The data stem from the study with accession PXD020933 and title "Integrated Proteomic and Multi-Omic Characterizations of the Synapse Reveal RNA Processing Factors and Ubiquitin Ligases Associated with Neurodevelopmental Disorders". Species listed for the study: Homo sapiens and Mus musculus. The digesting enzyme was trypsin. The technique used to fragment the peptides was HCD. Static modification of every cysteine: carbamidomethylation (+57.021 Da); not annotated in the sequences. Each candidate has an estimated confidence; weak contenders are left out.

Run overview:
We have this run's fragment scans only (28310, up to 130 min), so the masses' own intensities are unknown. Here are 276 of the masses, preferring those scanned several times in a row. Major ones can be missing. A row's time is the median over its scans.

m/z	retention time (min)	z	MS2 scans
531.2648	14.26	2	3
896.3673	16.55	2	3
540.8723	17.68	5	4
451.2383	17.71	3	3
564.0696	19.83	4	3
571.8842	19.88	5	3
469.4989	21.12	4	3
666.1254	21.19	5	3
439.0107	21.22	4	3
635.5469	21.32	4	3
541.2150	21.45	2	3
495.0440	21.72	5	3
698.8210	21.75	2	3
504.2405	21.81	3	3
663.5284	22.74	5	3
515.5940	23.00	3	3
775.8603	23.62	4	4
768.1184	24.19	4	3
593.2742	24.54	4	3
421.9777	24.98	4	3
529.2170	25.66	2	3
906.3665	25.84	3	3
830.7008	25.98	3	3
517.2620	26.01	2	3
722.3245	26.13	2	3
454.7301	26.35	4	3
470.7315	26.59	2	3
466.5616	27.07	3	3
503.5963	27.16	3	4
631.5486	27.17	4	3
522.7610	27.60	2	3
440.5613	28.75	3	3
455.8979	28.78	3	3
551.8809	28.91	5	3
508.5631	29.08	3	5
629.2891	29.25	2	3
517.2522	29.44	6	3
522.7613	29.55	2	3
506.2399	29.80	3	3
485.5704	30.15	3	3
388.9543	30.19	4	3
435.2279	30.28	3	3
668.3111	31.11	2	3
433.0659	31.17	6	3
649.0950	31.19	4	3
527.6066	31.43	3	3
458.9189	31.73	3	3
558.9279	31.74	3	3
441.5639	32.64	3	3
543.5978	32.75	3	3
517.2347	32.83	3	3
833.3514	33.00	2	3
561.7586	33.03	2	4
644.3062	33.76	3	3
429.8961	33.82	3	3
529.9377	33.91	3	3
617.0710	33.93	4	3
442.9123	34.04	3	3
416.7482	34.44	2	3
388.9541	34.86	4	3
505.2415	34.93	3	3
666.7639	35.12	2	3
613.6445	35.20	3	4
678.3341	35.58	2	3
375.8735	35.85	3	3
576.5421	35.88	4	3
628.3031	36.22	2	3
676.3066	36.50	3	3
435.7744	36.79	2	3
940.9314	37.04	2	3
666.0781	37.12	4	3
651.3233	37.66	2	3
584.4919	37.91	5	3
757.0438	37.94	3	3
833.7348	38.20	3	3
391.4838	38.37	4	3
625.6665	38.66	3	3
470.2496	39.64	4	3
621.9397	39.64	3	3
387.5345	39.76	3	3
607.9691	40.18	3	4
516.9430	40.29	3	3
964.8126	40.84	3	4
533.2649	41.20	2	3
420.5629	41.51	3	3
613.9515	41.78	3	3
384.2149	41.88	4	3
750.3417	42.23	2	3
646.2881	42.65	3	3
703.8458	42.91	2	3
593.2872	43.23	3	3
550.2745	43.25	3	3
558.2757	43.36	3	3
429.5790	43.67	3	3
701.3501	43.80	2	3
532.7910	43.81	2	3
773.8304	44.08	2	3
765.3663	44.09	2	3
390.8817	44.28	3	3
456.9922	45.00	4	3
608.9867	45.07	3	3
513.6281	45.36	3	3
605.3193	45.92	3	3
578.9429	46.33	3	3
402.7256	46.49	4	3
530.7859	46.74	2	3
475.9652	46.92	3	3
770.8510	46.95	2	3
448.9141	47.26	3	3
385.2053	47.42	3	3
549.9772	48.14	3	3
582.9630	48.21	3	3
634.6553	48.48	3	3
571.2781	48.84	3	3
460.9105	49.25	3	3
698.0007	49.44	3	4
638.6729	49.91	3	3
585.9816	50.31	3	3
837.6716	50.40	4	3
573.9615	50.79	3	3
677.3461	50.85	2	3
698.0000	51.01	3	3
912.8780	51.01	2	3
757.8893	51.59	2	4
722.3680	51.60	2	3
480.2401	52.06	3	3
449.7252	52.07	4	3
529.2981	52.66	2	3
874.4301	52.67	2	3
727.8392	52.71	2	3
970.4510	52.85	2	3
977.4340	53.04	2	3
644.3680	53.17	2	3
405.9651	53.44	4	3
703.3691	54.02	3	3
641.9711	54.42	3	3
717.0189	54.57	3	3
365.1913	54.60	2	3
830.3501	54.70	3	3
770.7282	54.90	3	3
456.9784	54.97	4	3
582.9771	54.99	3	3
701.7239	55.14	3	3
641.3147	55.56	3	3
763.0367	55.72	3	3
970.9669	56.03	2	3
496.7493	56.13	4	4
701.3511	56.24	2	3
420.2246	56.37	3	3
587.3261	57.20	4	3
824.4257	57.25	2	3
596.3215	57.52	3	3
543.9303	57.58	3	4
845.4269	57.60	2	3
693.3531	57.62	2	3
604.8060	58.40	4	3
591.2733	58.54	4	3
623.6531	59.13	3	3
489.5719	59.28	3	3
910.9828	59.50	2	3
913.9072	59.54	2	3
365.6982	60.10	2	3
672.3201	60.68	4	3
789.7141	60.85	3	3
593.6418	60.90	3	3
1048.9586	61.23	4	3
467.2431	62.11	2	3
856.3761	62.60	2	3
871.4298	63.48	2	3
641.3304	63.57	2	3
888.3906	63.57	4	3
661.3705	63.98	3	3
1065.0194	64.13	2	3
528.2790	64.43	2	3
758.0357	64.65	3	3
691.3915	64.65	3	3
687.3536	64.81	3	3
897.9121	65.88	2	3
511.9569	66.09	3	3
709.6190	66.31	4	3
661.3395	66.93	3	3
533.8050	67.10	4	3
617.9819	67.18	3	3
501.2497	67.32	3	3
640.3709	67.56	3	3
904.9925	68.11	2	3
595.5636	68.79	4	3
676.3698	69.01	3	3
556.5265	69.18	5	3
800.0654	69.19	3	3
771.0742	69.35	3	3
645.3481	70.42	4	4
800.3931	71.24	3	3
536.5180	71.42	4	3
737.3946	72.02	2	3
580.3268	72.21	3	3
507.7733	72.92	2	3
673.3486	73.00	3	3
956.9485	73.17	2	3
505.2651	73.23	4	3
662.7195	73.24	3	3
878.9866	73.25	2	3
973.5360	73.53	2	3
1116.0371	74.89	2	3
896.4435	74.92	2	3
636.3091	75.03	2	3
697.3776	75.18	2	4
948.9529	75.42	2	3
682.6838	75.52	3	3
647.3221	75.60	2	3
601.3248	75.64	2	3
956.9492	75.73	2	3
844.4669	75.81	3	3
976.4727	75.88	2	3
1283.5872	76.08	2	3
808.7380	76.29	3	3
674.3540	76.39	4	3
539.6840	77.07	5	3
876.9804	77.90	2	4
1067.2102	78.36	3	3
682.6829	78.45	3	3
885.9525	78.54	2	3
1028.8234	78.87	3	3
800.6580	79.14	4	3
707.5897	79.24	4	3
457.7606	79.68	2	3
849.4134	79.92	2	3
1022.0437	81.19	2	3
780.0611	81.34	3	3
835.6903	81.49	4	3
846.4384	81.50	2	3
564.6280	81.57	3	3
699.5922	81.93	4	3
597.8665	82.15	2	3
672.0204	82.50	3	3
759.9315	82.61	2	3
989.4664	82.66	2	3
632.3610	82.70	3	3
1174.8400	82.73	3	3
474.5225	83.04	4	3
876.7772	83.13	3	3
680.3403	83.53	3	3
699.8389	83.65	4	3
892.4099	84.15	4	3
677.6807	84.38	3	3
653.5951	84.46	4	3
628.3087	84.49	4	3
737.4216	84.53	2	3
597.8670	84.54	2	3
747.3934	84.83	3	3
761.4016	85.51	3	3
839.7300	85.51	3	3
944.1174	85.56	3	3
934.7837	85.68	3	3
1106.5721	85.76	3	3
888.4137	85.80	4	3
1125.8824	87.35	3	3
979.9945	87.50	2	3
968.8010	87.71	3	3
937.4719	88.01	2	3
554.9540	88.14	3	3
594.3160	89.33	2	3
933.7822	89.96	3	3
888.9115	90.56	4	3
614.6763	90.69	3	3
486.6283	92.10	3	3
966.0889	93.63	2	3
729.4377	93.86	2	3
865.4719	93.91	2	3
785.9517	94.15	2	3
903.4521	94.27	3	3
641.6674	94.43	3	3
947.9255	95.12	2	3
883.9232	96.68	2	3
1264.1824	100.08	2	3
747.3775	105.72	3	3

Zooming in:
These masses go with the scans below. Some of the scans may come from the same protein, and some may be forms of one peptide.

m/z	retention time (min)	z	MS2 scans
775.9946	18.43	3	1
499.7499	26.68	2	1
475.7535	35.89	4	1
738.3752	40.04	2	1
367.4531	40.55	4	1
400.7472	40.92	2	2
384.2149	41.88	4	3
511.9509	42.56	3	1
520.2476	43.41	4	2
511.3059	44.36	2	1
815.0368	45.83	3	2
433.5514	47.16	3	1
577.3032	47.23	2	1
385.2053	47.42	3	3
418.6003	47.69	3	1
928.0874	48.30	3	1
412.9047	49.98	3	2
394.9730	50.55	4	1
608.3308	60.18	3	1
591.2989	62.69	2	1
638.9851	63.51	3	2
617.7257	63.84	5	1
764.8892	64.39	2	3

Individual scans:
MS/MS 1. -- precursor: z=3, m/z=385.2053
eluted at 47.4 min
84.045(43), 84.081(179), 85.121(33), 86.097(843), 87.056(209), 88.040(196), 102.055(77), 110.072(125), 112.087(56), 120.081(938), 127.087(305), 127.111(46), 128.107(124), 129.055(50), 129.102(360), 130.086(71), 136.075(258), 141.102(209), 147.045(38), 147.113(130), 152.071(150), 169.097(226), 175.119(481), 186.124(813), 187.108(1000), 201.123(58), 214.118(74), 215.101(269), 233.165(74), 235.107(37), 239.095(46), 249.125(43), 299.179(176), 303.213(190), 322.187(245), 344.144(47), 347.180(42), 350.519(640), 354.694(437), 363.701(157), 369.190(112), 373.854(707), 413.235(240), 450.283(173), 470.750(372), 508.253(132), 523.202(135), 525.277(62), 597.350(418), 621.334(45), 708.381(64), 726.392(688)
Candidates, best first:
1) NVDVEFFKR: 99%
What each peak is:
immonium E-H2O	84.045
immonium K-NH3	84.081
a1	87.056
immonium D	88.040
immonium E	102.055
immonium R-NH3	112.087
immonium F	120.081
y1	175.119
a2	186.124
VD-CO internal	187.108
b2	214.118
VD internal	215.101
y4^2+	299.179
y2	303.213
DVE internal	344.144
y5-H2O^2+	354.694
y5^2+	363.701
y6^2+	413.235
y3	450.283
y7^2+	470.750
y4	597.350
y5-H2O	708.381
y5	726.392

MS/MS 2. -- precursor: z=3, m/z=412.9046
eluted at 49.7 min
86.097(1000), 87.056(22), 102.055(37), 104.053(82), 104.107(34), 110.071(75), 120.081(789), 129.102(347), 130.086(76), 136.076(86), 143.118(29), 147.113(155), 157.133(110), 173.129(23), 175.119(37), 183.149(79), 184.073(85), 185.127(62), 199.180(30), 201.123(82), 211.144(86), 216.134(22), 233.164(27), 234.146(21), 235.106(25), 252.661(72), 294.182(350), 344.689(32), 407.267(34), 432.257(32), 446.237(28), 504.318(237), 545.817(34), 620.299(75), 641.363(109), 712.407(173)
Candidates, best first:
1) FSKEQLPIFK: 99%
What each peak is:
immonium L/I	86.097
immonium E	102.055
immonium F	120.081
y1-H2O	129.102
y1-NH3	130.086
y1	147.113
LP-CO internal	183.149
LP internal	211.144
SK internal	216.134
b2	235.106
y4^2+	252.661
y2	294.182
y3	407.267
y4	504.318
b5	620.299

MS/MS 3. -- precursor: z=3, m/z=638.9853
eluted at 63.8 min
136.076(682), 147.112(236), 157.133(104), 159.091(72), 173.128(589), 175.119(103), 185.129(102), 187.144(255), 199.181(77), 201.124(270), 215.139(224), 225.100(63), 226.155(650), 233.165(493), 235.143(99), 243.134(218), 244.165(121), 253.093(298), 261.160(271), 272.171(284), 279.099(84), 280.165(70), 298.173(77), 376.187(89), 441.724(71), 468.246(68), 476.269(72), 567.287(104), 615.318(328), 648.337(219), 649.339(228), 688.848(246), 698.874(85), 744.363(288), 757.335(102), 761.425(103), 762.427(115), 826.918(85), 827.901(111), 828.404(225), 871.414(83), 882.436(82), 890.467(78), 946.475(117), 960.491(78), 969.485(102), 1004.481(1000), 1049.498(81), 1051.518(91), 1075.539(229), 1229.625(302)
Candidates, best first:
1) LFDYFPKPYPNSEAAR: 90%
What each peak is:
immonium Y	136.076
y1	175.119
a2	233.165
b2	261.160
b3	376.187
y11^2+	615.318
y12^2+	688.848
y7	744.363
y14^2+	827.901
y9	1004.481
y11	1229.625

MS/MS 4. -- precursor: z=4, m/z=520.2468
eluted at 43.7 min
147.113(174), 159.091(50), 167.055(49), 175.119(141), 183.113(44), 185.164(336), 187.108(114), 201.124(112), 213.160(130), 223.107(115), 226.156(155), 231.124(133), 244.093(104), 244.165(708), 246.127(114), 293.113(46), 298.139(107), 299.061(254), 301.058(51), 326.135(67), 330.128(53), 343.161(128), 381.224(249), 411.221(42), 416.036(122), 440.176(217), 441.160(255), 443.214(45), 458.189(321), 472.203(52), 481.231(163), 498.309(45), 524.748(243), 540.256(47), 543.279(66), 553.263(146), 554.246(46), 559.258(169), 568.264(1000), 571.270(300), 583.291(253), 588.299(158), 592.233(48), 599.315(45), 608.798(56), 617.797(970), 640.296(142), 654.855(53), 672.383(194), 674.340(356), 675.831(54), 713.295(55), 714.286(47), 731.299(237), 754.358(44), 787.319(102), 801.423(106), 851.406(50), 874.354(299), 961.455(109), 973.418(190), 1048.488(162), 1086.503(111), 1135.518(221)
Candidates, best first:
1) QDVDLCLVSSCEYKHPK: 99%
What each peak is:
y1	147.113
LV-CO internal	185.164
VS internal	187.108
LV internal	213.160
y2-H2O	226.156
b2	244.093
y2	244.165
EY internal	293.113
b3-NH3	326.135
DVD internal	330.128
b3	343.161
y3	381.224
b4-H2O	440.176
b4-NH3	441.160
DVDL internal	443.214
b4	458.189
y7^2+	481.231
y8^2+	524.748
a5	543.279
b5-H2O	553.263
b5-NH3	554.246
y9-H2O^2+	559.258
y9^2+	568.264
b5	571.270
y10-H2O^2+	608.798
y10^2+	617.797
y5	672.383
y11^2+	674.340
b6-H2O	713.295
b6	731.299
y12^2+	754.358
y6	801.423
y7	961.455
y8	1048.488
y9	1135.518

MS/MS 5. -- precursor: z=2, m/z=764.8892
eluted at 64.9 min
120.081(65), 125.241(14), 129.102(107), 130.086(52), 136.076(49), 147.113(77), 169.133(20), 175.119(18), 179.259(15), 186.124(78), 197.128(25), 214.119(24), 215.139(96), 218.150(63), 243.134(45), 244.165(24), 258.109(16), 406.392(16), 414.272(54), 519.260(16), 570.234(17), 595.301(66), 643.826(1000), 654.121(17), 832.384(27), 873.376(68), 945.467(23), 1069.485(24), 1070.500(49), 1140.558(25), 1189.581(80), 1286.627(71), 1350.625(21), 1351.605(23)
Candidates, best first:
1) EIPPFICEEPVAK: 99%
What each peak is:
immonium F	120.081
y1-H2O	129.102
y1-NH3	130.086
y1	147.113
PV-CO internal	169.133
PV internal	197.128
a2	215.139
y2	218.150
b2	243.134
y4	414.272
y10^2+	595.301
y11^2+	643.826
y7	832.384
y8	945.467
y10	1189.581
y11	1286.627

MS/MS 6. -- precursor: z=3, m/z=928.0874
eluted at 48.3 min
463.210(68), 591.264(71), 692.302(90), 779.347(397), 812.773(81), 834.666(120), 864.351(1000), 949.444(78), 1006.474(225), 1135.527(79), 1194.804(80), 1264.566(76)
Candidates, best first:
1) GSIQVPKYEEEEEEEGGLSTQQCR: 90%
What each peak is:
y3	463.210
y4	591.264
y5	692.302
y6	779.347
y8	949.444
y9	1006.474
y10	1135.527
y11	1264.566

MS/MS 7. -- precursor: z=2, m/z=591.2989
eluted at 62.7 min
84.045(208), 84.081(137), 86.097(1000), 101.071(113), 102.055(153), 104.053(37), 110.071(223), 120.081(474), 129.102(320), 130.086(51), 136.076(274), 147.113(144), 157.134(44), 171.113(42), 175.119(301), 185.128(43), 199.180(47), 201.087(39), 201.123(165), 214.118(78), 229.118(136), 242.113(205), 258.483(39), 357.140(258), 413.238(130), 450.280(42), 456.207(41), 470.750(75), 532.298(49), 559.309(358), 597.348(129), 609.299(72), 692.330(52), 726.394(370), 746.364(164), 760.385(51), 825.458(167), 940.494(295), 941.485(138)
Against scan 1, this peptide measures about 27.99 Da heavier. Recurring here: scan 1's y1, y3, y4, y5, y6^2+ and y7^2+. Moved by the same mass: that scan's b2 to 242.113.
Candidates, best first:
1) (+27.99)-NVDVEFFKR: 85%
2) another sequence or form: 15%
What each peak is:
immonium E-H2O	84.045
immonium K-NH3	84.081
immonium E	102.055
immonium F	120.081
y1	175.119
a2	214.118
b2	242.113
b3	357.140
y6^2+	413.238
y3	450.280
b4	456.207
y7^2+	470.750
y4	597.348
y5	726.394
y6	825.458
y7	940.494

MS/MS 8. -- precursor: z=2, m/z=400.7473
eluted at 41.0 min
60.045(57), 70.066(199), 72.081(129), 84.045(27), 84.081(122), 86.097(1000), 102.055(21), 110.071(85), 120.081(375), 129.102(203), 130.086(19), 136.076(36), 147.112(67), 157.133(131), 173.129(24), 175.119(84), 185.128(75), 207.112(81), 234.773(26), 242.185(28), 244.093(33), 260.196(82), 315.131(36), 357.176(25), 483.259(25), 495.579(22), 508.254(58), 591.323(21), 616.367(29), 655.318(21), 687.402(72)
Candidates, best first:
1) LAIQDLK: 35%
2) LALLNEK: 25%
3) IANELKL: 15%
4) another sequence or form: 25%
The fragments do not clearly separate these candidates.
What each peak is (top candidate):
immonium Q-NH3	84.045
immonium K-NH3	84.081
immonium L/I	86.097
y1-H2O	129.102
y1-NH3	130.086
y1	147.112
a2	157.133
b2	185.128
y2-H2O	242.185
QD internal	244.093
y2	260.196
IQD internal	357.176
y5	616.367
y6	687.402

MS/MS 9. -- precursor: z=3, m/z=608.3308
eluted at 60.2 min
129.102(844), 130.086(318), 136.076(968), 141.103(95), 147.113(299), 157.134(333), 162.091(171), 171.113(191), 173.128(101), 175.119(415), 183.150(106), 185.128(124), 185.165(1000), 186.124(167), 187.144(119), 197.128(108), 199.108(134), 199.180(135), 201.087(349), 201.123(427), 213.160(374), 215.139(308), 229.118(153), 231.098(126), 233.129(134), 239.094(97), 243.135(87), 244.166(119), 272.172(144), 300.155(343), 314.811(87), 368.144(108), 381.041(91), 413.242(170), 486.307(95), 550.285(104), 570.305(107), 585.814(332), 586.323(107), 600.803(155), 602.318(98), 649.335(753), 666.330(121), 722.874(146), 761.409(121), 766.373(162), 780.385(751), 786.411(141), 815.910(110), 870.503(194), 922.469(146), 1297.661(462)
Candidates, best first:
1) IVEALPTYGVHYYAVK: 90%
What each peak is:
y1-H2O	129.102
y1-NH3	130.086
immonium Y	136.076
y1	147.113
AL-CO internal	157.134
AV internal	171.113
AL internal	185.128
a2	185.165
PT internal	199.108
EA internal	201.087
VE-CO internal	201.123
b2	213.160
VE internal	229.118
VEA internal	300.155
b4	413.242
y9^2+	550.285
y10^2+	600.803
y11^2+	649.335
y11	1297.661

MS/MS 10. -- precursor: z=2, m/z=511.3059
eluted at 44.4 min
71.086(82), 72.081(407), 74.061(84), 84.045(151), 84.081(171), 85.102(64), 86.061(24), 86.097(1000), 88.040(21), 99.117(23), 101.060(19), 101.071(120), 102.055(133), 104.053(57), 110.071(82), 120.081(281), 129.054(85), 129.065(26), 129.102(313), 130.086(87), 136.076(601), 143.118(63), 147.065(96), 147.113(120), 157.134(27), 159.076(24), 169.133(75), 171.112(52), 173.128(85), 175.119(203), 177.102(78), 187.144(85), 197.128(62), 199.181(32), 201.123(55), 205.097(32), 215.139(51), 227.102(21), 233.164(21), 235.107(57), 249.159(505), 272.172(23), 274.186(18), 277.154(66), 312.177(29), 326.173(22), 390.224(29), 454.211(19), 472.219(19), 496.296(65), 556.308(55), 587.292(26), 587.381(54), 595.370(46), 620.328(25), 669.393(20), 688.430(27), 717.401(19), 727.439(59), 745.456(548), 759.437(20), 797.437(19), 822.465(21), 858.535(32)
Candidates, best first:
1) YIGTTIVVR: 99%
What each peak is:
immonium V	72.081
immonium T	74.061
immonium L/I	86.097
immonium Y	136.076
IG-CO internal	143.118
GT internal	159.076
IG internal	171.112
y1	175.119
TI-CO internal	187.144
TI-H2O internal	197.128
TI internal	215.139
a2	249.159
y2	274.186
b2	277.154
y5	587.381
y6	688.430
y7-H2O	727.439
y7	745.456
y8	858.535

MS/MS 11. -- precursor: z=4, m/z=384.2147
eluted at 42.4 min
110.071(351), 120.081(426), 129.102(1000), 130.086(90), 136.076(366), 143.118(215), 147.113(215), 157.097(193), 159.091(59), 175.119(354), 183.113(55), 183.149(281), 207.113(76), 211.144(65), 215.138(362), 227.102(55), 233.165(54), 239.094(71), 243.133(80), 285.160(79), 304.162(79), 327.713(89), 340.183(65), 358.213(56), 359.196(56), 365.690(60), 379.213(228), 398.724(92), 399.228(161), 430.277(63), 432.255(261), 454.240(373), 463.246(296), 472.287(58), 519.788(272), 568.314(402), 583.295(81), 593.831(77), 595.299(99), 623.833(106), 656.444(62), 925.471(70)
Candidates, best first:
1) GVLEPLENLHKER: 99%
What each peak is:
immonium H	110.071
a2	129.102
b2	157.097
y1	175.119
PL-CO internal	183.149
PL internal	211.144
LE-CO internal	215.138
EP internal	227.102
LE internal	243.133
y4^2+	285.160
y2	304.162
LEP internal	340.183
y9^3+	379.213
y6^2+	398.724
b4	399.228
y3	432.255
y7-H2O^2+	454.240
y7^2+	463.246
y8^2+	519.788
y9^2+	568.314
y10-H2O^2+	623.833

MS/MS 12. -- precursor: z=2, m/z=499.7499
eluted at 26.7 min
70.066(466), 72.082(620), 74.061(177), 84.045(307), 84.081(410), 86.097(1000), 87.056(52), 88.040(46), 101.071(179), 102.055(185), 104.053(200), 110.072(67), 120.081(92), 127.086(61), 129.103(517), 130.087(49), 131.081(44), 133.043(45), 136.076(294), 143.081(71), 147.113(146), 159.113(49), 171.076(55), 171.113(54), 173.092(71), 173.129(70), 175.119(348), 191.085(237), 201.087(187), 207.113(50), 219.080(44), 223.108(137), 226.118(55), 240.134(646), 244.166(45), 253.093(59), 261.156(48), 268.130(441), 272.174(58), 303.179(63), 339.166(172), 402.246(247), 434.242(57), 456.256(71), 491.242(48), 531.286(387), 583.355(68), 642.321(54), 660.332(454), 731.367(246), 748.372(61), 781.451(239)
Candidates, best first:
1) (+27.99)-AAPAEIDQR: 85%
2) another sequence or form: 15%
What each peak is:
immonium P	70.066
immonium E-H2O	84.045
immonium L/I	86.097
immonium D	88.040
immonium Q	101.071
immonium E	102.055
a2	143.081
b2	171.076
AE-CO internal	173.092
y1	175.119
AE internal	201.087
a3	240.134
b3	268.130
y2	303.179
b4	339.166
y4	531.286
y5-H2O	642.321
y5	660.332
y6	731.367

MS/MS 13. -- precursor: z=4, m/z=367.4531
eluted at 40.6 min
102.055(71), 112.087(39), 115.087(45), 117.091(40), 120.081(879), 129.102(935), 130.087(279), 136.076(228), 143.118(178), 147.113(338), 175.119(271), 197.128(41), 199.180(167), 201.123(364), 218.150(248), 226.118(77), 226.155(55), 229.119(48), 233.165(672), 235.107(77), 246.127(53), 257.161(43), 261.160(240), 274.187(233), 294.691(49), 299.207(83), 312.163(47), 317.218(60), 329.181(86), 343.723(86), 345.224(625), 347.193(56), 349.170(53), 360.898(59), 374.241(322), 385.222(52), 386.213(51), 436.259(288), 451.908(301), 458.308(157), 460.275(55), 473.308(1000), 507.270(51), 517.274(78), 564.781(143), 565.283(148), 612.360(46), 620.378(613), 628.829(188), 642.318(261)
Candidates, best first:
1) LPKDFYDKIEAK: 99%
What each peak is:
immonium E	102.055
immonium F	120.081
y1-H2O	129.102
y1-NH3	130.087
immonium Y	136.076
y1	147.113
y2-NH3	201.123
y2	218.150
y5^2+	294.691
y3-H2O	329.181
y3	347.193
b4-H2O	436.259
y11^3+	451.908
y4	460.275
y8^2+	507.270
y9^2+	564.781
y9^2+ isotope	565.283
y10^2+	628.829

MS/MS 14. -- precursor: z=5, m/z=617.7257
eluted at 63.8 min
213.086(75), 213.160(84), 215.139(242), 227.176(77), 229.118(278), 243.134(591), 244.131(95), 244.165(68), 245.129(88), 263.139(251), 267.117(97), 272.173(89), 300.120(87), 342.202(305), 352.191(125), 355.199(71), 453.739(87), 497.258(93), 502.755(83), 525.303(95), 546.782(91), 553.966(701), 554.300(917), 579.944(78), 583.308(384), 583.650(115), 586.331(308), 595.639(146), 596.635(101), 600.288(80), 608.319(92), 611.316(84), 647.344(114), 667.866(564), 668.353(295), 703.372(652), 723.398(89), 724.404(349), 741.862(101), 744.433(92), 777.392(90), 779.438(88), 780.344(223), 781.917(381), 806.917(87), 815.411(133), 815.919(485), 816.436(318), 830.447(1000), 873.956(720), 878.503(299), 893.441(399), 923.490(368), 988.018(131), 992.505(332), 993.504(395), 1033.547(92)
Candidates, best first:
1) AVKPEPTNSSVEVSPDIYQQVRDELKR: 90%
What each peak is:
SPD internal	300.120
KPE internal	355.199
b9-H2O^2+	453.739
b10-H2O^2+	497.258
b5	525.303
b11-H2O^2+	546.782
y13^3+	553.966
y13^3+ isotope	554.300
y9^2+	586.331
b12-H2O^2+	611.316
y10^2+	667.866
b7	723.398
y11^2+	724.404
y12^2+	781.917
y13^2+	830.447
y14^2+	873.956
y15^2+	923.490
y16^2+	988.018
b10-H2O	993.504

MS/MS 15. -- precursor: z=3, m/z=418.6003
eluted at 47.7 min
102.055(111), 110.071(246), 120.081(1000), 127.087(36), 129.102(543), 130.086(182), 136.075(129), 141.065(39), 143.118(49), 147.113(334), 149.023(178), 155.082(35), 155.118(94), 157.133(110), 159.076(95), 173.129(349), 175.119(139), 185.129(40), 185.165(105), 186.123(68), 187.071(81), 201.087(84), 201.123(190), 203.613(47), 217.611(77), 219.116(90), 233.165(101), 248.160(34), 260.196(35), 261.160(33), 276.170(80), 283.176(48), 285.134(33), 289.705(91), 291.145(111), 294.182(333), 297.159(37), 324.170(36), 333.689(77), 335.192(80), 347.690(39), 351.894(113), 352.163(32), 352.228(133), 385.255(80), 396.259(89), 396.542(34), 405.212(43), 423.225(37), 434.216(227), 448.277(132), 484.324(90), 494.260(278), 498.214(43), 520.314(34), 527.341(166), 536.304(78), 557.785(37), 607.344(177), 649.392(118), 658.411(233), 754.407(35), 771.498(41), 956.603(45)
Candidates, best first:
1) LSPGKLPILSTK: 99%
What each peak is:
y1-H2O	129.102
y1-NH3	130.086
y1	147.113
a2	173.129
b2	201.123
y2	248.160
PGK internal	283.176
y3	335.192
y10^3+	351.894
y10^3+ isotope	352.228
PGKL internal	396.259
y4	448.277
y10^2+	527.341
y6	658.411
y7	771.498
y9	956.603
Probably co-isolated: M(+15.99)VNHFIAEFK (3+, m/z 417.88): y2 294.182, y3 423.225, y4 494.260, b4 498.214, y5 607.344, y6 754.407

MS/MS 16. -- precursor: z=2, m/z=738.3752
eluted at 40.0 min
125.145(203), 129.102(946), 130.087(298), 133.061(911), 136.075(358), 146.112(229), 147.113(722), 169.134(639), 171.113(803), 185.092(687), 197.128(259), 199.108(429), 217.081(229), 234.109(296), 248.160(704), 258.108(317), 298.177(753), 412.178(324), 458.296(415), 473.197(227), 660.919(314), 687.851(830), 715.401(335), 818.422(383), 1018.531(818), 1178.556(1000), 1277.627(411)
Candidates, best first:
1) TPVCSIDGSTPITK: 99%
What each peak is:
y1-H2O	129.102
y1-NH3	130.087
y1	147.113
PV-CO internal	169.134
a2	171.113
PV internal	197.128
b2	199.108
y2	248.160
b3	298.177
y4	458.296
y13^2+	687.851
y8	818.422
y10	1018.531
y11	1178.556
y12	1277.627

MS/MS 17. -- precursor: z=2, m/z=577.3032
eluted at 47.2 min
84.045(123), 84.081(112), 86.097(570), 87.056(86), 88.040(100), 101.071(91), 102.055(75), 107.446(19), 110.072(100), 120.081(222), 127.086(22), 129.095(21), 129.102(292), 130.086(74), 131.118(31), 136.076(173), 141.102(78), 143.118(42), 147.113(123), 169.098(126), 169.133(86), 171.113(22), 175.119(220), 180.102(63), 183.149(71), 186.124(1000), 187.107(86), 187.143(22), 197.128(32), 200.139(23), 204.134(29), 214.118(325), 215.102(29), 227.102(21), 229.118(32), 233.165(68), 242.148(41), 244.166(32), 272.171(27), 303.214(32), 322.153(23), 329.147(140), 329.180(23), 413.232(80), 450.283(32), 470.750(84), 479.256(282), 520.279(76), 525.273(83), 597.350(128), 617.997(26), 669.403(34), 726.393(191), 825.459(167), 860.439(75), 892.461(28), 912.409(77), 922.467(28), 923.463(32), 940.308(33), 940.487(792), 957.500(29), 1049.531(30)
The same neutral mass as scan 1, at another charge and at about the same time. The peaks in common include that scan's b2, y1, y2, y3, y4, y5, y6^2+ and y7^2+.
Candidates, best first:
1) NVDVEFFKR: 99%
What each peak is:
immonium E-H2O	84.045
immonium K-NH3	84.081
a1	87.056
immonium D	88.040
immonium E	102.055
immonium F	120.081
y1	175.119
a2	186.124
VD-CO internal	187.107
b2	214.118
VD internal	215.102
VE internal	229.118
y2	303.214
b3	329.147
y6^2+	413.232
y3	450.283
y7^2+	470.750
y8^2+	520.279
y4	597.350
y5	726.393
y6	825.459
y7-H2O	922.467
y7-NH3	923.463
y7	940.487

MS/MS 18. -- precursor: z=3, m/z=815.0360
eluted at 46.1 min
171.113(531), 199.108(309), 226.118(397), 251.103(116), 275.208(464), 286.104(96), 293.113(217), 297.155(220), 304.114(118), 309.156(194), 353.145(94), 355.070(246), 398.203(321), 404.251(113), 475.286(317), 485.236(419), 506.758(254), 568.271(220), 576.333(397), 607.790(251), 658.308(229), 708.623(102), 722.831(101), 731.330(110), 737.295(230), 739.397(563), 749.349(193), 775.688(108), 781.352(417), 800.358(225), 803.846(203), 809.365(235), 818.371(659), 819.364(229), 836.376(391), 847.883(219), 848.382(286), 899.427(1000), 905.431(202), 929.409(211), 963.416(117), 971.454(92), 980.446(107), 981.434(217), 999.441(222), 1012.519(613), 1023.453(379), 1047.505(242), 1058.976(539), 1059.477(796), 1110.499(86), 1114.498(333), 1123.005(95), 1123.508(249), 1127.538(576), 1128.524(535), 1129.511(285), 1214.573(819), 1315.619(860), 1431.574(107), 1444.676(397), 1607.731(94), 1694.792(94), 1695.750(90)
Candidates, best first:
1) TPQASTYSYETSDLCYTAEKK: 80%
2) PTQASTYSYETSDLCYTAEKK: 20%
The order of two neighbouring residues is in doubt.
What each peak is (top candidate):
a2	171.113
b2	199.108
PQ internal	226.118
YS internal	251.103
y2	275.208
TSD-H2O internal	286.104
YE internal	293.113
PQA internal	297.155
TSD internal	304.114
b3-H2O	309.156
b4	398.203
y3	404.251
y4	475.286
b5	485.236
y8^2+	506.758
b6-H2O	568.271
y5	576.333
y10^2+	607.790
y11^2+	658.308
y12^2+	722.831
b7-H2O	731.330
y6	739.397
b7	749.349
y20^3+	781.352
prec-NH3^3+	809.365
b8-H2O	818.371
b8	836.376
y14^2+	847.883
y14^2+ isotope	848.382
y7	899.427
y15^2+	929.409
b9-H2O	981.434
b9	999.441
y8	1012.519
y17^2+	1023.453
y18^2+	1058.976
y18^2+ isotope	1059.477
y19-NH3^2+	1114.498
y19^2+	1123.005
y19^2+ isotope	1123.508
y9	1127.538
y10	1214.573
y11	1315.619
b13	1431.574
y12	1444.676
y13	1607.731

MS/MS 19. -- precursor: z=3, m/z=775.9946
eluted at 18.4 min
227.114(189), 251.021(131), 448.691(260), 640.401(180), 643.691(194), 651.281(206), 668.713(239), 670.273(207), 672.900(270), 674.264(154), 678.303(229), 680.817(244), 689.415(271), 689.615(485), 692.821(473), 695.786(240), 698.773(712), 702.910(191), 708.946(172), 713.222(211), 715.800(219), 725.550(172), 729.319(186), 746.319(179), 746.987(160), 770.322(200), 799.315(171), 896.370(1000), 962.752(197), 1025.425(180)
Candidates, best first:
1) TEFSEENM(+15.99)LFWM(+15.99)ACEELK: 60%
2) another sequence or form: 40%
What each peak is:
y7^2+	448.691
y5	678.303
prec-NH3^3+	770.322
y7	896.370

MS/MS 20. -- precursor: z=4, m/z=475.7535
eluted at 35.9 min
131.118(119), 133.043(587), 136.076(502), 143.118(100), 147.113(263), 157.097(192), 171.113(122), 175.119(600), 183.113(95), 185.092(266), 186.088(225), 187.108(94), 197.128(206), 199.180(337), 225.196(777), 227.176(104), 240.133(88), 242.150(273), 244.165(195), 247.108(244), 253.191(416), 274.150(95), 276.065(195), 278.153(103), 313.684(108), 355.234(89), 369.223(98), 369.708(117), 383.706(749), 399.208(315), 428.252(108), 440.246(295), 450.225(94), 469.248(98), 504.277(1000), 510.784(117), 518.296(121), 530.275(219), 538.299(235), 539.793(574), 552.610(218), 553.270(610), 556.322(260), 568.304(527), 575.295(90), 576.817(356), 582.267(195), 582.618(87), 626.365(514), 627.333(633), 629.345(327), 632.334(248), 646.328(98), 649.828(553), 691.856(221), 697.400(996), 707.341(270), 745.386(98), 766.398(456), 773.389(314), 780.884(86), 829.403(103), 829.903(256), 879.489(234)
Candidates, best first:
1) ILQYESEQQHKDLLR: 90%
What each peak is:
immonium Y	136.076
y1	175.119
a2	199.180
b2	227.176
b3	355.234
y8-NH3^2+	510.784
b4	518.296
y10^2+	627.333
y11^2+	691.856
y12^2+	773.389

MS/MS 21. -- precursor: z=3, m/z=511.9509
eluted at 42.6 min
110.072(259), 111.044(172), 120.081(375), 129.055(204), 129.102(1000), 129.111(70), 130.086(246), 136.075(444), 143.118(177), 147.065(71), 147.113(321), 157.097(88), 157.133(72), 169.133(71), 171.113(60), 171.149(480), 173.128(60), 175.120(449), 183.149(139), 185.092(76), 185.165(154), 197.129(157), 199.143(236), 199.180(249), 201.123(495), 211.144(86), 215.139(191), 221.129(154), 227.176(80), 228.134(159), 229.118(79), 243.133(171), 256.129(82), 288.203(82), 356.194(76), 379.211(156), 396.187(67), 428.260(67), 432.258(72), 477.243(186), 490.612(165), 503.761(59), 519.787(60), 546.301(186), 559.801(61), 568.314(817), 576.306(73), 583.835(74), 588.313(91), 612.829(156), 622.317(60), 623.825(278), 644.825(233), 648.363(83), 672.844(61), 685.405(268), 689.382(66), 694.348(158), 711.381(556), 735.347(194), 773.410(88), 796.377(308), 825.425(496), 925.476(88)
The same neutral mass as scan 11, at another charge and at about the same time. The peaks in common include scan 11's b2, y1, y3, y8^2+ and y9^2+.
Candidates, best first:
1) GVLEPLENLHKER: 99%
What each peak is:
immonium H	110.072
a2	129.102
b2	157.097
y1	175.120
y3	432.258
y8^2+	519.787
y9-NH3^2+	559.801
y9^2+	568.314
y10-H2O^2+	623.825
y11^2+	689.382
y7	925.476

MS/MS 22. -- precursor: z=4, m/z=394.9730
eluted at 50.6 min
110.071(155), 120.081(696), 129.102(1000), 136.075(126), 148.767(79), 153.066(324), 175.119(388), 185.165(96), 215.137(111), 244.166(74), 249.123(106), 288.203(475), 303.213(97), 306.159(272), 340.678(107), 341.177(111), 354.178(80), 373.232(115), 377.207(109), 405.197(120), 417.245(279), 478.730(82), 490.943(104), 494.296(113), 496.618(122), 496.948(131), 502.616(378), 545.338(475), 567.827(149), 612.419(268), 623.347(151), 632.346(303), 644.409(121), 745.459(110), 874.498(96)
Candidates, best first:
1) AGGKEFLETVKELR: 99%
What each peak is:
immonium F	120.081
y1	175.119
y2	288.203
y6^2+	373.232
y3	417.245
y8^2+	494.296
y13^3+	502.616
y4	545.338
y9^2+	567.827
y10-H2O^2+	623.347
y10^2+	632.346
y5	644.409
y6	745.459
y7	874.498

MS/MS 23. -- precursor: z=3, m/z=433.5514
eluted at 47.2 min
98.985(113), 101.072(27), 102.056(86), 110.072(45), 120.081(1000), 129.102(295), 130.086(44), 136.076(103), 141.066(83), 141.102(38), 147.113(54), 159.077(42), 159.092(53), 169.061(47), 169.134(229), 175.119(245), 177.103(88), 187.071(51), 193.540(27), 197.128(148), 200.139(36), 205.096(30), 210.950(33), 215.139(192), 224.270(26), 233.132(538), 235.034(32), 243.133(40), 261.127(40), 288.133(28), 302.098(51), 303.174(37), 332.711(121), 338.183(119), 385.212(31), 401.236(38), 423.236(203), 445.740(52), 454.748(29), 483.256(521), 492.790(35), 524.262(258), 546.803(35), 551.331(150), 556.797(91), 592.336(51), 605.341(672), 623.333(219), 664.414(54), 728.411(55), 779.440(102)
Candidates, best first:
1) EGFGEDLKTFR: 99%
What each peak is:
a1	102.056
immonium F	120.081
a2	159.077
b2-H2O	169.061
y1	175.119
GF-CO internal	177.103
b2	187.071
GF internal	205.096
GED internal	302.098
y5^2+	332.711
y3	423.236
y7-H2O^2+	445.740
y7^2+	454.748
y8^2+	483.256
y4	551.331
y9^2+	556.797
y5	664.414
y6	779.440

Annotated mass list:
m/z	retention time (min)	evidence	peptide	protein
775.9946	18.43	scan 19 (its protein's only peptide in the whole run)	TEFSEENM(+15.99)LFWM(+15.99)ACEELK (uncertain)	RGS20, if the peptide is right (rests on one peptide)
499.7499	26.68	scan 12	(+27.99)-AAPAEIDQR	SATB2
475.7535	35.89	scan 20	ILQYESEQQHKDLLR	SORBS2
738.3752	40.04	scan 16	TPVCSIDGSTPITK	RTN3
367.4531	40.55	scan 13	LPKDFYDKIEAK	CKAP5
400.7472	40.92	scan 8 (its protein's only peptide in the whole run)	LAIQDLK (only a guess)	INTS7 (or a close relative), if the peptide is right (rests on one peptide)
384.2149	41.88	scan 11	GVLEPLENLHKER	TANC2
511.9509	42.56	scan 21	GVLEPLENLHKER	TANC2
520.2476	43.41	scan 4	QDVDLCLVSSCEYKHPK	MAP1B
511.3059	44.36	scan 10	YIGTTIVVR	RGMA
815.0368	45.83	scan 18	TPQASTYSYETSDLCYTAEKK (uncertain)	MAP1B, if the peptide is right
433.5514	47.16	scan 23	EGFGEDLKTFR	TANC2
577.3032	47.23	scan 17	NVDVEFFKR	MAP1B
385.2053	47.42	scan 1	NVDVEFFKR	MAP1B
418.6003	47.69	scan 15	LSPGKLPILSTK	MAP4
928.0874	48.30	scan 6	GSIQVPKYEEEEEEEGGLSTQQCR	PRICKLE2
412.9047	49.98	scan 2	FSKEQLPIFK	TFAM
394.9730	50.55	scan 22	AGGKEFLETVKELR	MACROH2A2
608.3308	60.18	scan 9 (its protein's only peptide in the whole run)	IVEALPTYGVHYYAVK	FRMD4B (rests on one peptide)
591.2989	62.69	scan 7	(+27.99)-NVDVEFFKR	MAP1B
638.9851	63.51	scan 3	LFDYFPKPYPNSEAAR	CYC1
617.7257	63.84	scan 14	AVKPEPTNSSVEVSPDIYQQVRDELKR	SATB2
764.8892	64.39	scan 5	EIPPFICEEPVAK	MAP4

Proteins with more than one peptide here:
- Scans 1, 4, 7 and 17: 2 peptides of Microtubule-associated protein 1B (MAP1B, P46821). These scans cover residues 2078-2094 and 2371-2379 of its 2468 residues. Scan 18 may belong here too.
- Scans 5 and 15: 2 peptides of Isoform 3 of Microtubule-associated protein 4 (MAP4, P27816-3). These scans cover residues 369-393 of its 539 residues.
- Scans 11, 21 and 23: 2 peptides of Protein TANC2 (TANC2, Q9HCD6). These scans cover residues 518-530 and 1277-1287 of its 1990 residues.
- Scans 12 and 14: 2 peptides of DNA-binding protein SATB2 (SATB2, Q9UPW6). These scans cover residues 348-374 and 725-733 of its 733 residues.